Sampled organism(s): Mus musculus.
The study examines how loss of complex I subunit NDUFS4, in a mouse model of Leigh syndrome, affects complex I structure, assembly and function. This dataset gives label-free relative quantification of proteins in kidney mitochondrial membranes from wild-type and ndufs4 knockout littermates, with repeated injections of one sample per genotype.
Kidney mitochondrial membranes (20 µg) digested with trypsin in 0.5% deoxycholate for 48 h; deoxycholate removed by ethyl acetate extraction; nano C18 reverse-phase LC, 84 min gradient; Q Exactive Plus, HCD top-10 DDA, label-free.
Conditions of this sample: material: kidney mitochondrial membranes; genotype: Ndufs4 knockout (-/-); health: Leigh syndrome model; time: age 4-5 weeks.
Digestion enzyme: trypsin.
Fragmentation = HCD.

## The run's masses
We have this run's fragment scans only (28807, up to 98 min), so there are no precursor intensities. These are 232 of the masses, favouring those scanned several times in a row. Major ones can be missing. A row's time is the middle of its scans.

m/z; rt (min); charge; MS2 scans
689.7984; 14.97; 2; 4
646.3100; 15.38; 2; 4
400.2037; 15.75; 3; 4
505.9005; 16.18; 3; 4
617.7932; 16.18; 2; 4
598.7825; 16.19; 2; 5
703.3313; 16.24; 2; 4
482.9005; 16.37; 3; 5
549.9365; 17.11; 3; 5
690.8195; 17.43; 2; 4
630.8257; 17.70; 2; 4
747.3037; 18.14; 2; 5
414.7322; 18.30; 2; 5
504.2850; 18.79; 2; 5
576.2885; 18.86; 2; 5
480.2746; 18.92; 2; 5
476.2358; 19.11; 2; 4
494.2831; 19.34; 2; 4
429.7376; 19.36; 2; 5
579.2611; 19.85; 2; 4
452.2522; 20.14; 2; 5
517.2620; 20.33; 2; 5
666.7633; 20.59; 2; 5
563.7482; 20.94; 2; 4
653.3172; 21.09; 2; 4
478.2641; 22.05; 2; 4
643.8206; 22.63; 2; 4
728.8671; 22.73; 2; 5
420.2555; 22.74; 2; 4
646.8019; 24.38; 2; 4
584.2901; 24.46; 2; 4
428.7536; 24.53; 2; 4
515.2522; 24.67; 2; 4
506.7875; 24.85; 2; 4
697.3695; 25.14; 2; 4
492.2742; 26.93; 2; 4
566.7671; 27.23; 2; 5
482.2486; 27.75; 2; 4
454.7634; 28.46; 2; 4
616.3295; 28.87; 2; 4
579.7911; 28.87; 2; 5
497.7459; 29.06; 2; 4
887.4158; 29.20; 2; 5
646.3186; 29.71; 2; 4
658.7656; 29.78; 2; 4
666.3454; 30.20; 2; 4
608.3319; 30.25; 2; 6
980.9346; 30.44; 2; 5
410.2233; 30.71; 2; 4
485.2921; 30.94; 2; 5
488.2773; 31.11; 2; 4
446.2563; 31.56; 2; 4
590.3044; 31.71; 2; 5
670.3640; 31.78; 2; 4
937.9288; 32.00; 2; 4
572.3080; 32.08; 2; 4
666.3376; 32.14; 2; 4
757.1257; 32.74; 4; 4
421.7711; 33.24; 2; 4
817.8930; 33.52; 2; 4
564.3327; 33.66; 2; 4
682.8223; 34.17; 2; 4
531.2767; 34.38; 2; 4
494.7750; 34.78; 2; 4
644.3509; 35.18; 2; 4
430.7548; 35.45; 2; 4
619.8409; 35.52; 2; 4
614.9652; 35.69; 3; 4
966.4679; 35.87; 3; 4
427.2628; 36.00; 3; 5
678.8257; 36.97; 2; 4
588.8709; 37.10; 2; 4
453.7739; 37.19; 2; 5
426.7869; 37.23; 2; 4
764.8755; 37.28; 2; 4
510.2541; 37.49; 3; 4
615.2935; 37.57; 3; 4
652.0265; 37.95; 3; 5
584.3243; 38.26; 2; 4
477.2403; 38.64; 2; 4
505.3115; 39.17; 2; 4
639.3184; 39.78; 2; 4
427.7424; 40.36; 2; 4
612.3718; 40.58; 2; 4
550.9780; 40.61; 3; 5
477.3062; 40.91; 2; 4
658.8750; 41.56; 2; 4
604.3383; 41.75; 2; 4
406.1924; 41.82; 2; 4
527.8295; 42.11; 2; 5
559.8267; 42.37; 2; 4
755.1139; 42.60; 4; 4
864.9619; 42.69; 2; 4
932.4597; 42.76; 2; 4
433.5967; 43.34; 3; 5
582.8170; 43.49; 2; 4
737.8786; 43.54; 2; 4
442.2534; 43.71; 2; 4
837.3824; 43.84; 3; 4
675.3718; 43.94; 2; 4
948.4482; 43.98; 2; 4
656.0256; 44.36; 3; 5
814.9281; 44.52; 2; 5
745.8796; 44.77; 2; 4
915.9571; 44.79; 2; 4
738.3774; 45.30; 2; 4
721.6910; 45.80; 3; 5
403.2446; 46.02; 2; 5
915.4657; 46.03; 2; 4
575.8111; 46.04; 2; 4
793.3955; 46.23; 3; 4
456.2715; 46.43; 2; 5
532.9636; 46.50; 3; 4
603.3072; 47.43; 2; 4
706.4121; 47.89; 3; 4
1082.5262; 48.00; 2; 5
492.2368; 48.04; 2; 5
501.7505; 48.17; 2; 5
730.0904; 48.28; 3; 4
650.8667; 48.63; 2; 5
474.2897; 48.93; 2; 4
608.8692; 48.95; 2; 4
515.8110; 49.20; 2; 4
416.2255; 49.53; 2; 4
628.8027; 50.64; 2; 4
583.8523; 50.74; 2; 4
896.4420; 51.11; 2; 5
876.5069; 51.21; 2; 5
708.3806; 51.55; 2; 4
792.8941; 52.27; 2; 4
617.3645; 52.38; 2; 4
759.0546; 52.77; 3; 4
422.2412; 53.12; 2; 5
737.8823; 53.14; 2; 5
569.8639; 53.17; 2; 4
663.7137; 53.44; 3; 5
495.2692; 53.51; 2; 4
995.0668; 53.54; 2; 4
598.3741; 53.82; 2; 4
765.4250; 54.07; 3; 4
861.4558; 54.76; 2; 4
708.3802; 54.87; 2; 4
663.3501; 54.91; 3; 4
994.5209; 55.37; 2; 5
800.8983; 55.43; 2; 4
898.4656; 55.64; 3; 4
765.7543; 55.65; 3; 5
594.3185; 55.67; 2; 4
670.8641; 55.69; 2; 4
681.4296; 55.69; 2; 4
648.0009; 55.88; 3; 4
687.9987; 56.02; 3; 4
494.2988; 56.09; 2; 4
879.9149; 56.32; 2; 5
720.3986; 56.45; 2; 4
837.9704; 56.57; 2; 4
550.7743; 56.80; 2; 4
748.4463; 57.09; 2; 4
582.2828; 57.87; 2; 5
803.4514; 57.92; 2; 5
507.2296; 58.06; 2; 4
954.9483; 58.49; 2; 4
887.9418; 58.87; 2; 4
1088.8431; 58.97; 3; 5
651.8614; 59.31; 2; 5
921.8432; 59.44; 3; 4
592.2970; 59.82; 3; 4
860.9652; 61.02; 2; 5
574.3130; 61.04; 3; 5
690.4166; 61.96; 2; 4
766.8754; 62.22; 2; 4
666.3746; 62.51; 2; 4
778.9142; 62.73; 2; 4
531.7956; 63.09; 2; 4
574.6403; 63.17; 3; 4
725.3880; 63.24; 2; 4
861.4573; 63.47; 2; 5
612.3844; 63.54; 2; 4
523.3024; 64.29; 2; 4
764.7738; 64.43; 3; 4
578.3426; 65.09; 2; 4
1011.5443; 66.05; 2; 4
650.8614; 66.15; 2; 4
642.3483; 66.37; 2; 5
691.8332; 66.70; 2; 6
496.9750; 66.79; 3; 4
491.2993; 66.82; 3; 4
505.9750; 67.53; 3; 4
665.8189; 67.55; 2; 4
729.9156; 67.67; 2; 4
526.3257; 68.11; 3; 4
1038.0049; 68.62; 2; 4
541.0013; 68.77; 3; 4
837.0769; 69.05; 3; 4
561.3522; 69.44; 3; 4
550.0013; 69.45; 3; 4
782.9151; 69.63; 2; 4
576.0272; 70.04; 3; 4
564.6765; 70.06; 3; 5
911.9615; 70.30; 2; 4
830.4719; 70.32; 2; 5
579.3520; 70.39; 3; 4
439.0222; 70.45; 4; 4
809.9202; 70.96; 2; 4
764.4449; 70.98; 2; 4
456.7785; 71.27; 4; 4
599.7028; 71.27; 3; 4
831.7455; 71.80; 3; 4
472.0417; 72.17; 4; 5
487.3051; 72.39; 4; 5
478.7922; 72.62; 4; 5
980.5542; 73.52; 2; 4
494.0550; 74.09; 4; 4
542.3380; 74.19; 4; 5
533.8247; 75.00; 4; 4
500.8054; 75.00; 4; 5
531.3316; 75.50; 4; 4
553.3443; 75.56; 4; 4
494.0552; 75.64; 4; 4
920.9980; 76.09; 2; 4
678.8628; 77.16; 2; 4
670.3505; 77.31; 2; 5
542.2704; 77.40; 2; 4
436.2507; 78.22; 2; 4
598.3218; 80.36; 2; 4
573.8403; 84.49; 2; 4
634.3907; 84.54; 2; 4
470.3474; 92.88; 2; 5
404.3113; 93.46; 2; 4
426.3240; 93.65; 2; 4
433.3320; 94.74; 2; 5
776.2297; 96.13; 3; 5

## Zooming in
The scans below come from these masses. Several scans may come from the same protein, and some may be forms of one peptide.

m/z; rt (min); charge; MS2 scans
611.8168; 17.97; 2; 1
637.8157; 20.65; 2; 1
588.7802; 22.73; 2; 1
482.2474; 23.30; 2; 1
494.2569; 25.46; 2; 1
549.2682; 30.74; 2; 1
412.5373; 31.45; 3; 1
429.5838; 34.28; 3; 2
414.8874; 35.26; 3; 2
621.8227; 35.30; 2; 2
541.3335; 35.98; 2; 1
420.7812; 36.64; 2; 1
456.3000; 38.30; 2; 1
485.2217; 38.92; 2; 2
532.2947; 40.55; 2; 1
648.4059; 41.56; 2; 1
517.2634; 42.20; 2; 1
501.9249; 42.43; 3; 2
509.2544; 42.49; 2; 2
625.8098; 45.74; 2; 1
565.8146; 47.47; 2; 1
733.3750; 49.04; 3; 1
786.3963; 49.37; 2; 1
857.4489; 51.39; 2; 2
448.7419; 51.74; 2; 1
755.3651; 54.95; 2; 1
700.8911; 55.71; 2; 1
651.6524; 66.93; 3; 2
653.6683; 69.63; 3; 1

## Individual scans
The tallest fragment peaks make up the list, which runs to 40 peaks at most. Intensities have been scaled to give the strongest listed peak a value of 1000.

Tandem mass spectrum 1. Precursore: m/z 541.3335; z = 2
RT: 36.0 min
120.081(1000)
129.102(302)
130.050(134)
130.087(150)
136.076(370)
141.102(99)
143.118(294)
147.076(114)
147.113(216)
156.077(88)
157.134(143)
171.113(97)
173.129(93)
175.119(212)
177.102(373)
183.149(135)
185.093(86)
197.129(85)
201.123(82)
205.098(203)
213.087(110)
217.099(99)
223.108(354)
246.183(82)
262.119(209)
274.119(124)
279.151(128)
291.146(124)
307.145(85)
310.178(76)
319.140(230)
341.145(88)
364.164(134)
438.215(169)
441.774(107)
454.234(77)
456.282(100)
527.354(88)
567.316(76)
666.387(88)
Likeliest peptide: AVPDQILVVK
ID confidence: 55%
Source protein: Acetyl-coenzyme A synthetase 2-like, mitochondrial (Acss1, Q99NB1), if the peptide is right
Explained peaks: 129.102 [y1-H2O]; 130.087 [y1-NH3]; 143.118 [a2]; 147.113 [y1]; 171.113 [b2]; 246.183 [y2]; 456.282 [y8²⁺]

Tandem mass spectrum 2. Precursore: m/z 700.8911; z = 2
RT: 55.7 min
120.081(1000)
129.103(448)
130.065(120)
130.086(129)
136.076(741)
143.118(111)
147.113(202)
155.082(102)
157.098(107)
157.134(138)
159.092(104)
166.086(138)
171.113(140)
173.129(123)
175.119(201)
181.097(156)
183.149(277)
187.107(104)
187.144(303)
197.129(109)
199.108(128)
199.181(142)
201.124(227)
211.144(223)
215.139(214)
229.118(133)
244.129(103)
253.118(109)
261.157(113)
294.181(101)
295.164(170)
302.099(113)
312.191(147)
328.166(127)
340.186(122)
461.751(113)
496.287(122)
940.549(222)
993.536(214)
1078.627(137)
Likeliest peptide: REPIPSLEAIYL
ID confidence: 60%
Alternatives: KALELEQERQR picked at isotope +1 [10%]
Source protein: Syntaxin-binding protein 2 (Stxbp2, Q64324), if the peptide is right
Explained peaks for the leading candidate: 136.076 [immonium Y]; 295.164 [y2]; 461.751 [b8²⁺]; 496.287 [b4]; 993.536 [b9]

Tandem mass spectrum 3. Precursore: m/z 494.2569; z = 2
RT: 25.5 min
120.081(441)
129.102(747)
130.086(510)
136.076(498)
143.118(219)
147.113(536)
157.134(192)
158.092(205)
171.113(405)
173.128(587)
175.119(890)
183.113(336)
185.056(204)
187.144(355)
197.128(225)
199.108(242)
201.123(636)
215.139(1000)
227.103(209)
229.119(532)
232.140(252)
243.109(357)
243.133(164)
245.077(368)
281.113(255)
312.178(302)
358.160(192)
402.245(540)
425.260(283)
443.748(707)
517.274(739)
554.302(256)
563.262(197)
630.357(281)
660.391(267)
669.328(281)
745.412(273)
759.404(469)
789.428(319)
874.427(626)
Likeliest peptide: IDEIDAVGR
ID confidence: 99%
Source protein: Mitochondrial inner membrane m-AAA protease component AFG3L2 (Afg3l2, Q8JZQ2)
Explained peaks: 158.092 [y1-NH3]; 175.119 [y1]; 201.123 [a2]; 229.119 [b2]; 232.140 [y2]; 358.160 [b3]; 402.245 [y4]; 517.274 [y5]; 630.357 [y6]; 759.404 [y7]; 874.427 [y8]

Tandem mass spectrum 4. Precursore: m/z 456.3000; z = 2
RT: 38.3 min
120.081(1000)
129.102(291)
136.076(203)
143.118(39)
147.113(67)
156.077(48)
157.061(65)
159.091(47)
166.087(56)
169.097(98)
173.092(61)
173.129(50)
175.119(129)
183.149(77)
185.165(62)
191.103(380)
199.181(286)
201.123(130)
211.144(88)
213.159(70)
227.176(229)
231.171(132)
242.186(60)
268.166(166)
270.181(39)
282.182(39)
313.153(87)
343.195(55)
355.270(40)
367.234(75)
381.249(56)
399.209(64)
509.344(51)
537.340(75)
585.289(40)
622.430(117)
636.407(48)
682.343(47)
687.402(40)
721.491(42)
Likeliest peptide: LKLPAVVTA
ID confidence: 55%
Source protein: Electron transfer flavoprotein subunit beta (Etfb, Q9DCW4), if the peptide is right
Explained peaks: 173.092 [y2-H2O]; 191.103 [y2]; 242.186 [b2]; 355.270 [b3]; 622.430 [b6]; 721.491 [b7]

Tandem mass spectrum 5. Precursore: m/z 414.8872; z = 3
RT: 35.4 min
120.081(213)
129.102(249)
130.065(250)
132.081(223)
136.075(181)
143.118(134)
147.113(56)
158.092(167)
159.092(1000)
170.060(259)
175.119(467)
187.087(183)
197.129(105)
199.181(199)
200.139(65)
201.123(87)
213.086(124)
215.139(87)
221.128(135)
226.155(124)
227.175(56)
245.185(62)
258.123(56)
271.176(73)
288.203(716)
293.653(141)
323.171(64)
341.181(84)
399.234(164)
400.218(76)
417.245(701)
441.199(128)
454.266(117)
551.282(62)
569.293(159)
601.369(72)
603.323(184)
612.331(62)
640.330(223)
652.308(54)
Likeliest peptide: KPDIDAWELR
ID confidence: 99%
Source protein: Cytochrome c oxidase subunit 5A, mitochondrial (Cox5a, P12787)
Explained peaks: 158.092 [y1-NH3]; 159.092 [immonium W]; 175.119 [y1]; 213.086 [int. PD]; 226.155 [b2]; 258.123 [int. AW]; 271.176 [y2-NH3]; 288.203 [y2]; 293.653 [y4-NH3²⁺]; 323.171 [b3-H2O]; 341.181 [b3]; 399.234 [y3-H2O]; 400.218 [y3-NH3]; 417.245 [y3]; 441.199 [int. PDID]; 454.266 [b4]; 551.282 [b5-H2O]; 569.293 [b5]; 603.323 [y4]; 612.331 [a6]; 640.330 [b6]

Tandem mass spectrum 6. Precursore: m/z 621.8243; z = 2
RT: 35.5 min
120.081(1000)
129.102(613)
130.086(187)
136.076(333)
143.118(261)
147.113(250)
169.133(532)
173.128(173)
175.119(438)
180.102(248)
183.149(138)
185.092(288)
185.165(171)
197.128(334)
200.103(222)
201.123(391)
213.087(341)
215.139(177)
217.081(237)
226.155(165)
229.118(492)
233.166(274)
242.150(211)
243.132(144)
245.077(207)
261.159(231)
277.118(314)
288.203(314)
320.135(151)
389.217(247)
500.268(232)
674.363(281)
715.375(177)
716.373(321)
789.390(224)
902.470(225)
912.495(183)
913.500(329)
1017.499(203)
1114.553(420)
The same neutral mass as scan 5, in a different charge state and at about the same time. Shared peaks include scan 5's b2, y1 and y2.
Likeliest peptide: KPDIDAWELR
ID confidence: 90%
Source protein: Cytochrome c oxidase subunit 5A, mitochondrial (Cox5a, P12787)
Explained peaks: 175.119 [y1]; 226.155 [b2]; 288.203 [y2]; 674.363 [y5]; 789.390 [y6]; 902.470 [y7]; 1017.499 [y8]; 1114.553 [y9]

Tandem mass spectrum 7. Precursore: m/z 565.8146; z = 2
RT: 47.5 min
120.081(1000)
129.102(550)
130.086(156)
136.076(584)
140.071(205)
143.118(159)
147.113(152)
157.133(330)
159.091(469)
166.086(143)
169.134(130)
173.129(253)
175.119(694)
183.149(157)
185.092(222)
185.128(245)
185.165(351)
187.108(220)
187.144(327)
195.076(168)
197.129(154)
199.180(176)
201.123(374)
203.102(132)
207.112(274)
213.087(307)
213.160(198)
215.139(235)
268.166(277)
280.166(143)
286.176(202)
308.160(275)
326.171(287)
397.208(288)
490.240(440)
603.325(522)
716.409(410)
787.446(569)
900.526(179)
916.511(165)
Likeliest peptide: ETIALIWER
ID confidence: 99%
Source protein: Acetyl-coenzyme A synthetase 2-like, mitochondrial (Acss1, Q99NB1)
Explained peaks: 159.091 [immonium W]; 175.119 [y1]; 203.102 [a2]; 213.087 [b2-H2O]; 268.166 [int. TIA-H2O]; 286.176 [int. TIA]; 326.171 [b3-H2O]; 397.208 [b4-H2O]; 490.240 [y3]; 603.325 [y4]; 716.409 [y5]; 787.446 [y6]; 900.526 [y7]

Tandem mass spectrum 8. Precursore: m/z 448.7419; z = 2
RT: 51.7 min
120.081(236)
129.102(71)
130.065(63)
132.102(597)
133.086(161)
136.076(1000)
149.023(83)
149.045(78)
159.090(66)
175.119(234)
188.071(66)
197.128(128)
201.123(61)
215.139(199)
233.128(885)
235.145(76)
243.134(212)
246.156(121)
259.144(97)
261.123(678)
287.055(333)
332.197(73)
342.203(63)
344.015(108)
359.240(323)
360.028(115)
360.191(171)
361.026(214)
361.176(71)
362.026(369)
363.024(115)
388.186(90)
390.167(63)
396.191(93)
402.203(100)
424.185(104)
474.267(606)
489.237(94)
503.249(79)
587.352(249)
Likeliest peptide: unassigned

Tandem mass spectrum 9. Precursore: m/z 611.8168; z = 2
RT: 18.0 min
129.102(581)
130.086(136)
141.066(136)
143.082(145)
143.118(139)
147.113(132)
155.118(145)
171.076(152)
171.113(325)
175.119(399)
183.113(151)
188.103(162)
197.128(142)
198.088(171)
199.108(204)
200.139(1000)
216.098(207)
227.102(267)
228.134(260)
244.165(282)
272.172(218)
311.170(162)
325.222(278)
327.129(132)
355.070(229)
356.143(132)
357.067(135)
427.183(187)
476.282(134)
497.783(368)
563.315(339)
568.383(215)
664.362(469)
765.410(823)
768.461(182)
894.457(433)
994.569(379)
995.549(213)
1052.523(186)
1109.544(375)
Likeliest peptide: LGGTETTSSTLR
ID confidence: 99%
Source protein: Cytochrome P450 2J5 (Cyp2j5, O54749)
Explained peaks: 143.118 [a2]; 171.113 [b2]; 175.119 [y1]; 198.088 [int. GGT-H2O]; 200.139 [a3]; 216.098 [int. GGT]; 228.134 [b3]; 311.170 [b4-H2O]; 476.282 [y4]; 563.315 [y5]; 664.362 [y6]; 765.410 [y7]; 894.457 [y8]; 1052.523 [y10]; 1109.544 [y11]

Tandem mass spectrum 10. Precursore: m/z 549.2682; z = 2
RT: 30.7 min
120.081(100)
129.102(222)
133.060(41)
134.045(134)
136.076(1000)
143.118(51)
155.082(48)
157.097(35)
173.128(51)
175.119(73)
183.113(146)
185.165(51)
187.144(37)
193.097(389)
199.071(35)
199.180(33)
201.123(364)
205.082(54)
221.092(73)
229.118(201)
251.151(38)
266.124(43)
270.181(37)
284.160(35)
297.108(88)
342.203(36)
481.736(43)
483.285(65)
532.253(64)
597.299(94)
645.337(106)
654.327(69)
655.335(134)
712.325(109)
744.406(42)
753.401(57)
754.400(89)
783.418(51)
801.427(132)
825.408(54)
Likeliest peptide: KGMNTLVGYD
ID confidence: 99%
Source protein: Cytochrome c oxidase subunit 5A, mitochondrial (Cox5a, P12787)
Explained peaks: 134.045 [y1]; 136.076 [immonium Y]; 270.181 [int. LVG]; 297.108 [y2]; 532.253 [b5]; 645.337 [b6]; 744.406 [b7]; 783.418 [b8-H2O]; 801.427 [b8]

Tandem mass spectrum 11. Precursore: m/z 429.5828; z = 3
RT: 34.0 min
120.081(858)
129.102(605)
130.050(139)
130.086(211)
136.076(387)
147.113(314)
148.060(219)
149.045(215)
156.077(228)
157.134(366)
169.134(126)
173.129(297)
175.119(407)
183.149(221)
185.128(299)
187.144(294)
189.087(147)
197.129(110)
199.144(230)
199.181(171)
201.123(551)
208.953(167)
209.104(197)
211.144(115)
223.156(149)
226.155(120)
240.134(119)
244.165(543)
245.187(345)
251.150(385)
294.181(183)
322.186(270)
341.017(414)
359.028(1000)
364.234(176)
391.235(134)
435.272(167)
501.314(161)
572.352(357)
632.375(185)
Likeliest peptide: SEKEVPLIFPK
ID confidence: 60%
Source protein: Acyl-coenzyme A thioesterase 9, mitochondrial (Acot9, Q9R0X4) (or a close relative), if the peptide is right
Explained peaks: 120.081 [immonium F]; 129.102 [y1-H2O]; 130.086 [y1-NH3]; 147.113 [y1]; 189.087 [a2]; 226.155 [y2-H2O]; 244.165 [y2]; 391.235 [y3]

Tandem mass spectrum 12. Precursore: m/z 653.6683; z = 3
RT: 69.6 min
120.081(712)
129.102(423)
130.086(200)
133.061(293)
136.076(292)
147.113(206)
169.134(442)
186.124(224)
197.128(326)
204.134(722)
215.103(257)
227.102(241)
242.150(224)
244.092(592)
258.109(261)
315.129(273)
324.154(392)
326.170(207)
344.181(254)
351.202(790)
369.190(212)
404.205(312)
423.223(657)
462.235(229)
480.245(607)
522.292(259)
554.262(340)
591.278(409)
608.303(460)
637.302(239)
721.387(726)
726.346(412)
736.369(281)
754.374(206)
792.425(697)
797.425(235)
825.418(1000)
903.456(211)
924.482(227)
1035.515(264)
Likeliest peptide: VPPEVMTAVDQALQEFGK
ID confidence: 99%
Source protein: Peroxisomal 2,4-dienoyl-CoA reductase [(3E)-enoyl-CoA-producing] (Decr2, Q9WV68)
Explained peaks: 120.081 [immonium F]; 129.102 [y1-H2O]; 130.086 [y1-NH3]; 147.113 [y1]; 169.134 [a2]; 186.124 [y2-H2O]; 197.128 [b2]; 204.134 [y2]; 215.103 [int. VD]; 227.102 [int. PE]; 242.150 [int. LQ]; 244.092 [int. DQ]; 258.109 [int. QE]; 315.129 [int. DQA]; 324.154 [int. PPE]; 326.170 [int. PEV]; 351.202 [y3]; 423.223 [b4]; 462.235 [y4-H2O]; 480.245 [y4]; 522.292 [b5]; 554.262 [int. PPEVM]; 591.278 [y5-NH3]; 608.303 [y5]; 721.387 [y6]; 736.369 [b7-H2O]; 754.374 [b7]; 792.425 [y7]; 797.425 [a8]; 825.418 [b8]; 903.456 [y8-NH3]; 924.482 [b9]; 1035.515 [y9]

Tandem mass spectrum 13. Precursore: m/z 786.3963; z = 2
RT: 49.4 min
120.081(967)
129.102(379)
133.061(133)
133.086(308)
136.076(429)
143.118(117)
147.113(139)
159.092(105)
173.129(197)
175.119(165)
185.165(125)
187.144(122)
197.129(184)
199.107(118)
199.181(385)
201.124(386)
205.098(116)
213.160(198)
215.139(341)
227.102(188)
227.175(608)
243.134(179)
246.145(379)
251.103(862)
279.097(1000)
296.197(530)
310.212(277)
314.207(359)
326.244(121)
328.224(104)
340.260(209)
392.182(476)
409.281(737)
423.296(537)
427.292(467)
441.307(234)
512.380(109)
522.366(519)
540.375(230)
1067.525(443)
Likeliest peptide: DYLLPEEYTSTLK
ID confidence: 75%
Source protein: AarF domain-containing protein kinase 1 (Adck1, Q9D0L4), if the peptide is right
Explained peaks: 129.102 [y1-H2O]; 136.076 [immonium Y]; 147.113 [y1]; 251.103 [a2]; 279.097 [b2]; 392.182 [b3]; 1067.525 [y9]

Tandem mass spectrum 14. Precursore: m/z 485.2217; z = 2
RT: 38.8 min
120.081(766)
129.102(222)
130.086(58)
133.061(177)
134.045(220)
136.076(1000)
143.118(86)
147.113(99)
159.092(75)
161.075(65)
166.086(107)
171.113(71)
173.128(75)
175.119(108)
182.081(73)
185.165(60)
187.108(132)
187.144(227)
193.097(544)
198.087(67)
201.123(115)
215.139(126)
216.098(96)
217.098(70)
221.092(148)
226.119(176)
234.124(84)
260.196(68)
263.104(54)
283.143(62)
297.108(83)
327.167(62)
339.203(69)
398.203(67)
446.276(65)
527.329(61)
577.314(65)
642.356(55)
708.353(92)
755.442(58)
Likeliest peptide: GMNTLVGYD
ID confidence: 30%
Source protein: Cytochrome c oxidase subunit 5A, mitochondrial (Cox5a, P12787), if the peptide is right
Explained peaks: 134.045 [y1]; 136.076 [immonium Y]; 161.075 [a2]; 297.108 [y2]

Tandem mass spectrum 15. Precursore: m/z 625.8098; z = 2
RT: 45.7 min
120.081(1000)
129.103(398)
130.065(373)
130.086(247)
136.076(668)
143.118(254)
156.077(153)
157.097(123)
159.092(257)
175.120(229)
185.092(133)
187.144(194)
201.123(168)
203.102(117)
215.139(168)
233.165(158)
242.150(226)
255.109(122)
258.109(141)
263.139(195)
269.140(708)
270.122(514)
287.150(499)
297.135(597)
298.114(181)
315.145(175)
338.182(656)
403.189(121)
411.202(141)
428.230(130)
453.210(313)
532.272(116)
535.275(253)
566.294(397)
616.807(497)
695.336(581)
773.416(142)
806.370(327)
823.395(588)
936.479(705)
Likeliest peptide: QWLQEIDRY
ID confidence: 99%
Source protein: Ras-related protein Rab-1A (Rab1a, P62821) (or a close relative)
Explained peaks: 136.076 [immonium Y]; 159.092 [immonium W]; 242.150 [int. LQ]; 258.109 [int. QE]; 287.150 [a2]; 297.135 [b2-H2O]; 315.145 [b2]; 338.182 [y2]; 411.202 [b3-NH3]; 428.230 [b3]; 453.210 [y3]; 535.275 [b8²⁺]; 566.294 [y4]; 616.807 [p-H2O²⁺]; 695.336 [y5]; 806.370 [y6-NH3]; 823.395 [y6]; 936.479 [y7]

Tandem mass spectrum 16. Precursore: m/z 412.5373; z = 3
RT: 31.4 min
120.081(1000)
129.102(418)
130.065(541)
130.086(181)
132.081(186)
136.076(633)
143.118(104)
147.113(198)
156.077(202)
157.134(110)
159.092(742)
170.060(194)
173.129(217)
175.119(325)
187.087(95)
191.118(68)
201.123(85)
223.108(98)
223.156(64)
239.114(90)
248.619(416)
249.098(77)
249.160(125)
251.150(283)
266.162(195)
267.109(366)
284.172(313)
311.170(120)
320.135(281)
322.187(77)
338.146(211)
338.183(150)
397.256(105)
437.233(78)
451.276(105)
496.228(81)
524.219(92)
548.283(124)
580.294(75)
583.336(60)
Likeliest peptide: HEAWEWLHK
ID confidence: 99%
Source protein: Acetyl-coenzyme A synthetase 2-like, mitochondrial (Acss1, Q99NB1)
Explained peaks: 129.102 [y1-H2O]; 130.086 [y1-NH3]; 147.113 [y1]; 159.092 [immonium W]; 239.114 [a2]; 249.098 [b2-H2O]; 266.162 [y2-H2O]; 267.109 [b2]; 284.172 [y2]; 320.135 [b3-H2O]; 338.146 [b3]; 397.256 [y3]; 583.336 [y4]

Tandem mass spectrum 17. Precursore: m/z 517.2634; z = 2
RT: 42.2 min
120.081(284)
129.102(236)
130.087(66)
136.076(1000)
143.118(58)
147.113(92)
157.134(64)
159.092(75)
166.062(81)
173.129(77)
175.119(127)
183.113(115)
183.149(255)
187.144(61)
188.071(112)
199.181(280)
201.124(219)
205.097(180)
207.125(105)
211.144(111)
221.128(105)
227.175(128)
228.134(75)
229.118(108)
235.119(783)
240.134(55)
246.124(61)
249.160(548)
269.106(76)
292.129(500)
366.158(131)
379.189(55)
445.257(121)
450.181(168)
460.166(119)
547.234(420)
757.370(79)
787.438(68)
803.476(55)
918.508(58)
Likeliest peptide: IYPLPHMY
ID confidence: 50%
Source protein: Succinate dehydrogenase [ubiquinone] iron-sulfur subunit, mitochondrial (Sdhb, Q9CQA3), if the peptide is right
Explained peaks: 136.076 [immonium Y]; 249.160 [a2]; 366.158 [int. PHM]; 379.189 [y6²⁺]; 445.257 [int. PLPH]; 450.181 [y3]; 547.234 [y4]; 757.370 [y6]

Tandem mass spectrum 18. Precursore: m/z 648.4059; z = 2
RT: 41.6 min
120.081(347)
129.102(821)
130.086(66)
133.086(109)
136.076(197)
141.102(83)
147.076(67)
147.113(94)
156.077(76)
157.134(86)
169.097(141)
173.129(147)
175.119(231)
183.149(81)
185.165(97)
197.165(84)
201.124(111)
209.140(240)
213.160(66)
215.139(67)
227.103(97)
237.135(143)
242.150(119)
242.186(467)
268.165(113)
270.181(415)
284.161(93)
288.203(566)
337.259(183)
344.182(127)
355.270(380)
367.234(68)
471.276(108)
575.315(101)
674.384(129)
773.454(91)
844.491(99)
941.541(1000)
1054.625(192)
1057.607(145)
Likeliest peptide: LKLPAVVTADLR
ID confidence: 99%
Source protein: Electron transfer flavoprotein subunit beta (Etfb, Q9DCW4)
Explained peaks: 141.102 [int. PA-CO]; 169.097 [int. PA]; 173.129 [int. VT-CO]; 175.119 [y1]; 201.124 [int. VT]; 242.186 [b2]; 268.165 [int. PAV]; 270.181 [int. AVV]; 288.203 [y2]; 337.259 [b3-H2O]; 355.270 [b3]; 367.234 [int. PAVV]; 471.276 [y9²⁺]; 575.315 [y5]; 674.384 [y6]; 773.454 [y7]; 844.491 [y8]; 941.541 [y9]; 1054.625 [y10]

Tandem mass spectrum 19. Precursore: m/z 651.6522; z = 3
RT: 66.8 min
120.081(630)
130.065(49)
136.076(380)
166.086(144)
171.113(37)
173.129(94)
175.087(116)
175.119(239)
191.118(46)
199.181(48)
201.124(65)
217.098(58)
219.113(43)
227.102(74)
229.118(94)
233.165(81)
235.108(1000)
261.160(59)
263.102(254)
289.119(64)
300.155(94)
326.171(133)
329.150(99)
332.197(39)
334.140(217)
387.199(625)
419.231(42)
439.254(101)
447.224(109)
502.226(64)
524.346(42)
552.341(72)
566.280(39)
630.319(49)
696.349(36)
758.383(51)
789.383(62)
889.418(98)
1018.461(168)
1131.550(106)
Likeliest peptide: DFIDAFLIEMQKDPDR
ID confidence: 99%
Source protein: Cytochrome P450 2J5 (Cyp2j5, O54749)
Explained peaks: 120.081 [immonium F]; 175.119 [y1]; 191.118 [int. AF-CO]; 201.124 [int. ID-CO]; 219.113 [int. AF]; 229.118 [int. ID]; 233.165 [int. FI-CO]; 235.108 [a2]; 261.160 [int. FI]; 263.102 [b2]; 300.155 [int. IDA]; 332.197 [int. AFL]; 334.140 [int. DAF]; 387.199 [y3]; 447.224 [int. FIDA]; 502.226 [y4]; 566.280 [y9²⁺]; 630.319 [y5]; 696.349 [y11²⁺]; 758.383 [y6]; 789.383 [y13²⁺]; 889.418 [y7]; 1018.461 [y8]; 1131.550 [y9]

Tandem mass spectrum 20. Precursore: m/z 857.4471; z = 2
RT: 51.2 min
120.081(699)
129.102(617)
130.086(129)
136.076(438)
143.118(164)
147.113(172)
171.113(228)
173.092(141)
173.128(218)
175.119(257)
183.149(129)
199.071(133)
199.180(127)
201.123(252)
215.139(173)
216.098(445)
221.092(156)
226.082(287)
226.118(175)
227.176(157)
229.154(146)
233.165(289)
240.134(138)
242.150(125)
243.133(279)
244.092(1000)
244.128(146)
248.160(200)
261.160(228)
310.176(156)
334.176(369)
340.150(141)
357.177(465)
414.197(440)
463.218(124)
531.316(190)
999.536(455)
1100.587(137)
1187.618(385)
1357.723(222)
Likeliest peptide: NELGISTPEELGLDKV
ID confidence: 90%
Source protein: Cytochrome c oxidase subunit 5A, mitochondrial (Cox5a, P12787)
Explained peaks: 143.118 [int. LG-CO]; 171.113 [int. LG]; 173.128 [int. IS-CO]; 201.123 [int. IS]; 215.139 [int. EL-CO]; 216.098 [a2]; 226.082 [b2-H2O]; 229.154 [y2-NH3]; 243.133 [int. EL]; 244.092 [b2]; 244.128 [int. DK]; 340.150 [b3-NH3]; 357.177 [b3]; 414.197 [b4]; 531.316 [y5]; 999.536 [y9]; 1100.587 [y10]; 1187.618 [y11]; 1357.723 [y13]

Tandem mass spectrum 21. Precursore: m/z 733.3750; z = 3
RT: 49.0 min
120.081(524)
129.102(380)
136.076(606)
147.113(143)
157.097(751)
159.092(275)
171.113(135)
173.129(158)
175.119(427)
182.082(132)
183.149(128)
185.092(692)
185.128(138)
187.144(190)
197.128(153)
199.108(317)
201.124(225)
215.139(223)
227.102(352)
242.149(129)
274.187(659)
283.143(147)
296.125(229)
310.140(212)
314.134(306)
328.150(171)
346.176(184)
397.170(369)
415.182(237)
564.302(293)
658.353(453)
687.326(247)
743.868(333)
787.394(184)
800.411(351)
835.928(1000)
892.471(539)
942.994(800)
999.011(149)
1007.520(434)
Likeliest peptide: SPETIALIWERDEPGTEVR
ID confidence: 99%
Source protein: Acetyl-coenzyme A synthetase 2-like, mitochondrial (Acss1, Q99NB1)
Explained peaks: 157.097 [a2]; 159.092 [immonium W]; 175.119 [y1]; 185.092 [b2]; 185.128 [int. IA]; 187.144 [int. TI-CO]; 197.128 [int. TI-H2O]; 199.108 [int. PE-CO]; 215.139 [int. TI]; 227.102 [int. PE]; 274.187 [y2]; 296.125 [b3-H2O]; 310.140 [int. PET-H2O]; 314.134 [b3]; 328.150 [int. PET]; 397.170 [b4-H2O]; 415.182 [b4]; 658.353 [y6]; 687.326 [y11²⁺]; 743.868 [y12²⁺]; 787.394 [y7]; 800.411 [y13²⁺]; 835.928 [y14²⁺]; 892.471 [y15²⁺]; 942.994 [y16²⁺]; 999.011 [y17-NH3²⁺]; 1007.520 [y17²⁺]

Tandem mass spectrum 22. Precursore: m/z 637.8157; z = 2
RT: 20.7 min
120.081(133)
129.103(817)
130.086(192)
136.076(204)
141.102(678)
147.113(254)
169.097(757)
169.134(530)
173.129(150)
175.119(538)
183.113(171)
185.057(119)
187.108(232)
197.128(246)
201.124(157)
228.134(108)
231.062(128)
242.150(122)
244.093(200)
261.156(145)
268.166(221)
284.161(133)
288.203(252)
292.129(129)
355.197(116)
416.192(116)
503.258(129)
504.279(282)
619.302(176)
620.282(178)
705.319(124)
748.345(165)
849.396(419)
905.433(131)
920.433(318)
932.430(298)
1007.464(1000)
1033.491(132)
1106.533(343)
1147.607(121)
Likeliest peptide: APVSATEDSEIR
ID confidence: 99%
Source protein: AarF domain-containing protein kinase 1 (Adck1, Q9D0L4)
Explained peaks: 141.102 [a2]; 169.097 [b2]; 169.134 [int. PV-CO]; 175.119 [y1]; 187.108 [int. VS]; 197.128 [int. PV]; 268.166 [b3]; 284.161 [int. PVS]; 288.203 [y2]; 355.197 [b4]; 416.192 [y7-H2O²⁺]; 504.279 [y4]; 619.302 [y5]; 748.345 [y6]; 849.396 [y7]; 920.433 [y8]; 1007.464 [y9]; 1106.533 [y10]

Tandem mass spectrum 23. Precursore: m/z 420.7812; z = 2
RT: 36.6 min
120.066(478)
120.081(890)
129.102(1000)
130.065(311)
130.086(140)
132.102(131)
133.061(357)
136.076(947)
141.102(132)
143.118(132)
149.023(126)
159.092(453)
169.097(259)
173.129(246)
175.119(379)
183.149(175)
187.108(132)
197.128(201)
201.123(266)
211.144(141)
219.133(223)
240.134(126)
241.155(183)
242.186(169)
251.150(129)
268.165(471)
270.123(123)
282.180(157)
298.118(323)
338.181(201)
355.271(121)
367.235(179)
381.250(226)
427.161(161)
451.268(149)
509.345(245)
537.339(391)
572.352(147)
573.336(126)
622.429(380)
Likeliest peptide: LKLPAVVT
ID confidence: 45%
Source protein: Electron transfer flavoprotein subunit beta (Etfb, Q9DCW4), if the peptide is right
Explained peaks: 120.066 [y1]; 201.123 [y2-H2O]; 219.133 [y2]; 242.186 [b2]; 355.271 [b3]; 622.429 [b6]

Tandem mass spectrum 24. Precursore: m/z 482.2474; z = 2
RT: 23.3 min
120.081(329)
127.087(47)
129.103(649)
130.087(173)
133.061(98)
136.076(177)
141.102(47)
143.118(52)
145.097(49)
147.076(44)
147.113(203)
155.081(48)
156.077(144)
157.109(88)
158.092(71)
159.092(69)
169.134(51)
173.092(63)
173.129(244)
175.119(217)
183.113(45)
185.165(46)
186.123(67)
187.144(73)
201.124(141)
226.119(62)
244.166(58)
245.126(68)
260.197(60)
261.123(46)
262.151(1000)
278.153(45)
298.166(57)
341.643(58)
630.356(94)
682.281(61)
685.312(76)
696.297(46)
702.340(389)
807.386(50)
Likeliest peptide: RWMIDSR
ID confidence: 95%
Source protein: Succinate dehydrogenase [ubiquinone] iron-sulfur subunit, mitochondrial (Sdhb, Q9CQA3)
Explained peaks: 157.109 [y1-H2O]; 158.092 [y1-NH3]; 159.092 [immonium W]; 175.119 [y1]; 245.126 [y2-NH3]; 262.151 [y2]; 685.312 [b5-NH3]; 702.340 [b5]; 807.386 [y6]

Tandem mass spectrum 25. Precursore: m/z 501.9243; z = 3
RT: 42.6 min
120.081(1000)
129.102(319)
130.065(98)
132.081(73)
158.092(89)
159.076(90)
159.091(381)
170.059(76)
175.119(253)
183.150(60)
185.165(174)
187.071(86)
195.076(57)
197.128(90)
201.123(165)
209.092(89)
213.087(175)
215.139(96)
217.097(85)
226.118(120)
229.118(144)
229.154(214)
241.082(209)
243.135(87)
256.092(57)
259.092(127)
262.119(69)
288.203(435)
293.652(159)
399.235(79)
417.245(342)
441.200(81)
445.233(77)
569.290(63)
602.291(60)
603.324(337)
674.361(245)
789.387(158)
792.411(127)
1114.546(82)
Relative to scan 5, this peptide measures about 261.11 Da heavier. Shared peaks include scan 5's y1, y2, y3 and y4. Moved by the same mass: scan 5's b3 to 602.291 (b5 here).
Likeliest peptide: FNKPDIDAWELR
ID confidence: 99%
Source protein: Cytochrome c oxidase subunit 5A, mitochondrial (Cox5a, P12787)
Explained peaks: 120.081 [immonium F]; 158.092 [y1-NH3]; 159.076 [int. DA-CO]; 159.091 [immonium W]; 175.119 [y1]; 187.071 [int. DA]; 201.123 [int. DI-CO]; 213.087 [int. PD]; 215.139 [int. EL-CO]; 229.118 [int. DI]; 243.135 [int. EL]; 262.119 [b2]; 288.203 [y2]; 293.652 [y4-NH3²⁺]; 399.235 [y3-H2O]; 417.245 [y3]; 441.200 [int. PDID]; 602.291 [b5]; 603.324 [y4]; 674.361 [y5]; 789.387 [y6]; 1114.546 [y9]

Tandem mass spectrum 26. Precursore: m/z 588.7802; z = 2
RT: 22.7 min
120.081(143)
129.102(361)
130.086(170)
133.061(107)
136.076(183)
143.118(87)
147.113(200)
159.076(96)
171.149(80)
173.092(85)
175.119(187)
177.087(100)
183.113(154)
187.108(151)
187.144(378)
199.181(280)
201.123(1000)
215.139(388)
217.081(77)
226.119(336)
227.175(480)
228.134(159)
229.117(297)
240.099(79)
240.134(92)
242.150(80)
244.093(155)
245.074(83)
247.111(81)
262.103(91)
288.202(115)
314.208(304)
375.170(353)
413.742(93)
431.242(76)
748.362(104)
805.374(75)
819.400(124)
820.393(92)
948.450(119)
Likeliest peptide: DLEATSEHFK
ID confidence: 99%
Source protein: Vesicle-associated membrane protein 8 (Vamp8, O70404)
Explained peaks: 120.081 [immonium F]; 129.102 [y1-H2O]; 130.086 [y1-NH3]; 147.113 [y1]; 201.123 [a2]; 229.117 [b2]; 431.242 [y3]; 748.362 [y6]; 819.400 [y7]; 948.450 [y8]

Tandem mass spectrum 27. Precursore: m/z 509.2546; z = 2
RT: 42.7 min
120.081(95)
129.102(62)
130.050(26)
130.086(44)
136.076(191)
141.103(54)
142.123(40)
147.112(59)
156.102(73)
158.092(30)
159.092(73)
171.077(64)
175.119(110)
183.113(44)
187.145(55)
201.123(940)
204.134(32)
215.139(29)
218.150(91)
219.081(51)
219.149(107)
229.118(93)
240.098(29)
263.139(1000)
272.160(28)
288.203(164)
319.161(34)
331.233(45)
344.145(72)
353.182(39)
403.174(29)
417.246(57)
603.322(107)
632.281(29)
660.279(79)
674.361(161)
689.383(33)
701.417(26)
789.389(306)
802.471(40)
Relative to scan 6, this peptide measures about 225.14 Da lighter. Recurring here: scan 6's y1, y2, y5 and y6.
Likeliest peptide: DIDAWELR
ID confidence: 99%
Source protein: Cytochrome c oxidase subunit 5A, mitochondrial (Cox5a, P12787)
Explained peaks: 158.092 [y1-NH3]; 159.092 [immonium W]; 175.119 [y1]; 201.123 [a2]; 229.118 [b2]; 288.203 [y2]; 344.145 [b3]; 417.246 [y3]; 603.322 [y4]; 674.361 [y5]; 789.389 [y6]

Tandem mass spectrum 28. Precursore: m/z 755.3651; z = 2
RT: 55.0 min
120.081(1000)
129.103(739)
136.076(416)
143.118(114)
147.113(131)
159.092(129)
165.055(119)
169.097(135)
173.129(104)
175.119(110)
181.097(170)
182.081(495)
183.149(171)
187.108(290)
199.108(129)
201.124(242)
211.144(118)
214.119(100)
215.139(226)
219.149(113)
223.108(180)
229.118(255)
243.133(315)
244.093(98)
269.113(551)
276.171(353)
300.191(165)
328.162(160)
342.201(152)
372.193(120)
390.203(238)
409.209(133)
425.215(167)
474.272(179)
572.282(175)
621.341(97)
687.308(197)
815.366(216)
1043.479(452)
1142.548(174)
Likeliest peptide: HSSIFDQLDVVSY
ID confidence: 99%
Source protein: 55 kDa erythrocyte membrane protein (Mpp1, P70290)
Explained peaks: 120.081 [immonium F]; 136.076 [immonium Y]; 169.097 [int. VS-H2O]; 173.129 [int. SI-CO]; 182.081 [y1]; 187.108 [int. VS]; 201.124 [int. SI]; 229.118 [int. LD]; 244.093 [int. DQ]; 269.113 [y2]; 425.215 [b4]; 572.282 [b5]; 687.308 [b6]; 815.366 [b7]; 1043.479 [b9]; 1142.548 [b10]

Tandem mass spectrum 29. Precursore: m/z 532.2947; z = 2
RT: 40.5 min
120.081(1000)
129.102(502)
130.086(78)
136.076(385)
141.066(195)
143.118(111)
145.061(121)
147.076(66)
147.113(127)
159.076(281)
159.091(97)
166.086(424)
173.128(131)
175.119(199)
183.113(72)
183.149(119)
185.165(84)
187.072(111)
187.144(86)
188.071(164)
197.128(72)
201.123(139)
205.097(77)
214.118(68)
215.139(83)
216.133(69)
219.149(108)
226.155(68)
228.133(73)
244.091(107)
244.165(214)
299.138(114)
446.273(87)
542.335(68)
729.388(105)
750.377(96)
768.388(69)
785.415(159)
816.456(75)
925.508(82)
Likeliest peptide: SKINVNEIF
ID confidence: 98%
Source protein: Ras-related protein Rap-1A (Rap1a, P62835) (or a close relative)
Explained peaks: 120.081 [immonium F]; 166.086 [y1]; 216.133 [b2]; 542.335 [b5]; 768.388 [b7-NH3]; 785.415 [b7]

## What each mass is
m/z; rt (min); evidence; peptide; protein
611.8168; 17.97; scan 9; LGGTETTSSTLR; Cyp2j5
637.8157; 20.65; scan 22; APVSATEDSEIR; Adck1
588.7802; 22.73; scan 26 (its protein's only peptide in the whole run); DLEATSEHFK; Vamp8 (rests on one peptide)
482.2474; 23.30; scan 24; RWMIDSR; Sdhb
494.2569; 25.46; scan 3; IDEIDAVGR; Afg3l2
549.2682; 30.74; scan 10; KGMNTLVGYD; Cox5a
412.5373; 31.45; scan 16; HEAWEWLHK; Acss1
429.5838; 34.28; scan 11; SEKEVPLIFPK (uncertain); Acot9 (or a close relative), if the peptide is right
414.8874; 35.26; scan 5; KPDIDAWELR; Cox5a
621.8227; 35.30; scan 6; KPDIDAWELR; Cox5a
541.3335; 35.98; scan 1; AVPDQILVVK (uncertain); Acss1, if the peptide is right
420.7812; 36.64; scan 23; LKLPAVVT (only a guess); Etfb, if the peptide is right
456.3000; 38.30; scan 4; LKLPAVVTA (uncertain); Etfb, if the peptide is right
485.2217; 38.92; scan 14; GMNTLVGYD (only a guess); Cox5a, if the peptide is right
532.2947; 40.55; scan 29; SKINVNEIF; Rap1a (or a close relative)
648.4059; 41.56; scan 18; LKLPAVVTADLR; Etfb
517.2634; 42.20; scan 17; IYPLPHMY (only a guess); Sdhb, if the peptide is right
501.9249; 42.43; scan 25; FNKPDIDAWELR; Cox5a
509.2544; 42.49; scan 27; DIDAWELR; Cox5a
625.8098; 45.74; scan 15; QWLQEIDRY; Rab1a (or a close relative)
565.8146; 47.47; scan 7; ETIALIWER; Acss1
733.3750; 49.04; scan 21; SPETIALIWERDEPGTEVR; Acss1
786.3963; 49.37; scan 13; DYLLPEEYTSTLK (uncertain); Adck1, if the peptide is right
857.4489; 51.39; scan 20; NELGISTPEELGLDKV; Cox5a
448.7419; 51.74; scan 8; unknown; -
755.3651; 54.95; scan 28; HSSIFDQLDVVSY; Mpp1
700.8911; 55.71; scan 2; REPIPSLEAIYL (uncertain); Stxbp2, if the peptide is right
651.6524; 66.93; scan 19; DFIDAFLIEMQKDPDR; Cyp2j5
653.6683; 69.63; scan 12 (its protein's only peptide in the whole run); VPPEVMTAVDQALQEFGK; Decr2 (rests on one peptide)

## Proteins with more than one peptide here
- Scans 5, 6, 10, 20, 25 and 27: 5 peptides of Cytochrome c oxidase subunit 5A, mitochondrial (Cox5a, P12787). These scans cover residues 56-77 and 131-146 of its 146 residues. Scan 14 may belong here too.
- Scans 7, 16 and 21: 3 peptides of Acetyl-coenzyme A synthetase 2-like, mitochondrial (Acss1, Q99NB1). These scans cover residues 115-133 and 415-423 of its 682 residues. Scan 1 may belong here too.
- Scans 9 and 19: 2 peptides of Cytochrome P450 2J5 (Cyp2j5, O54749). These scans cover residues 276-291 and 309-320 of its 501 residues.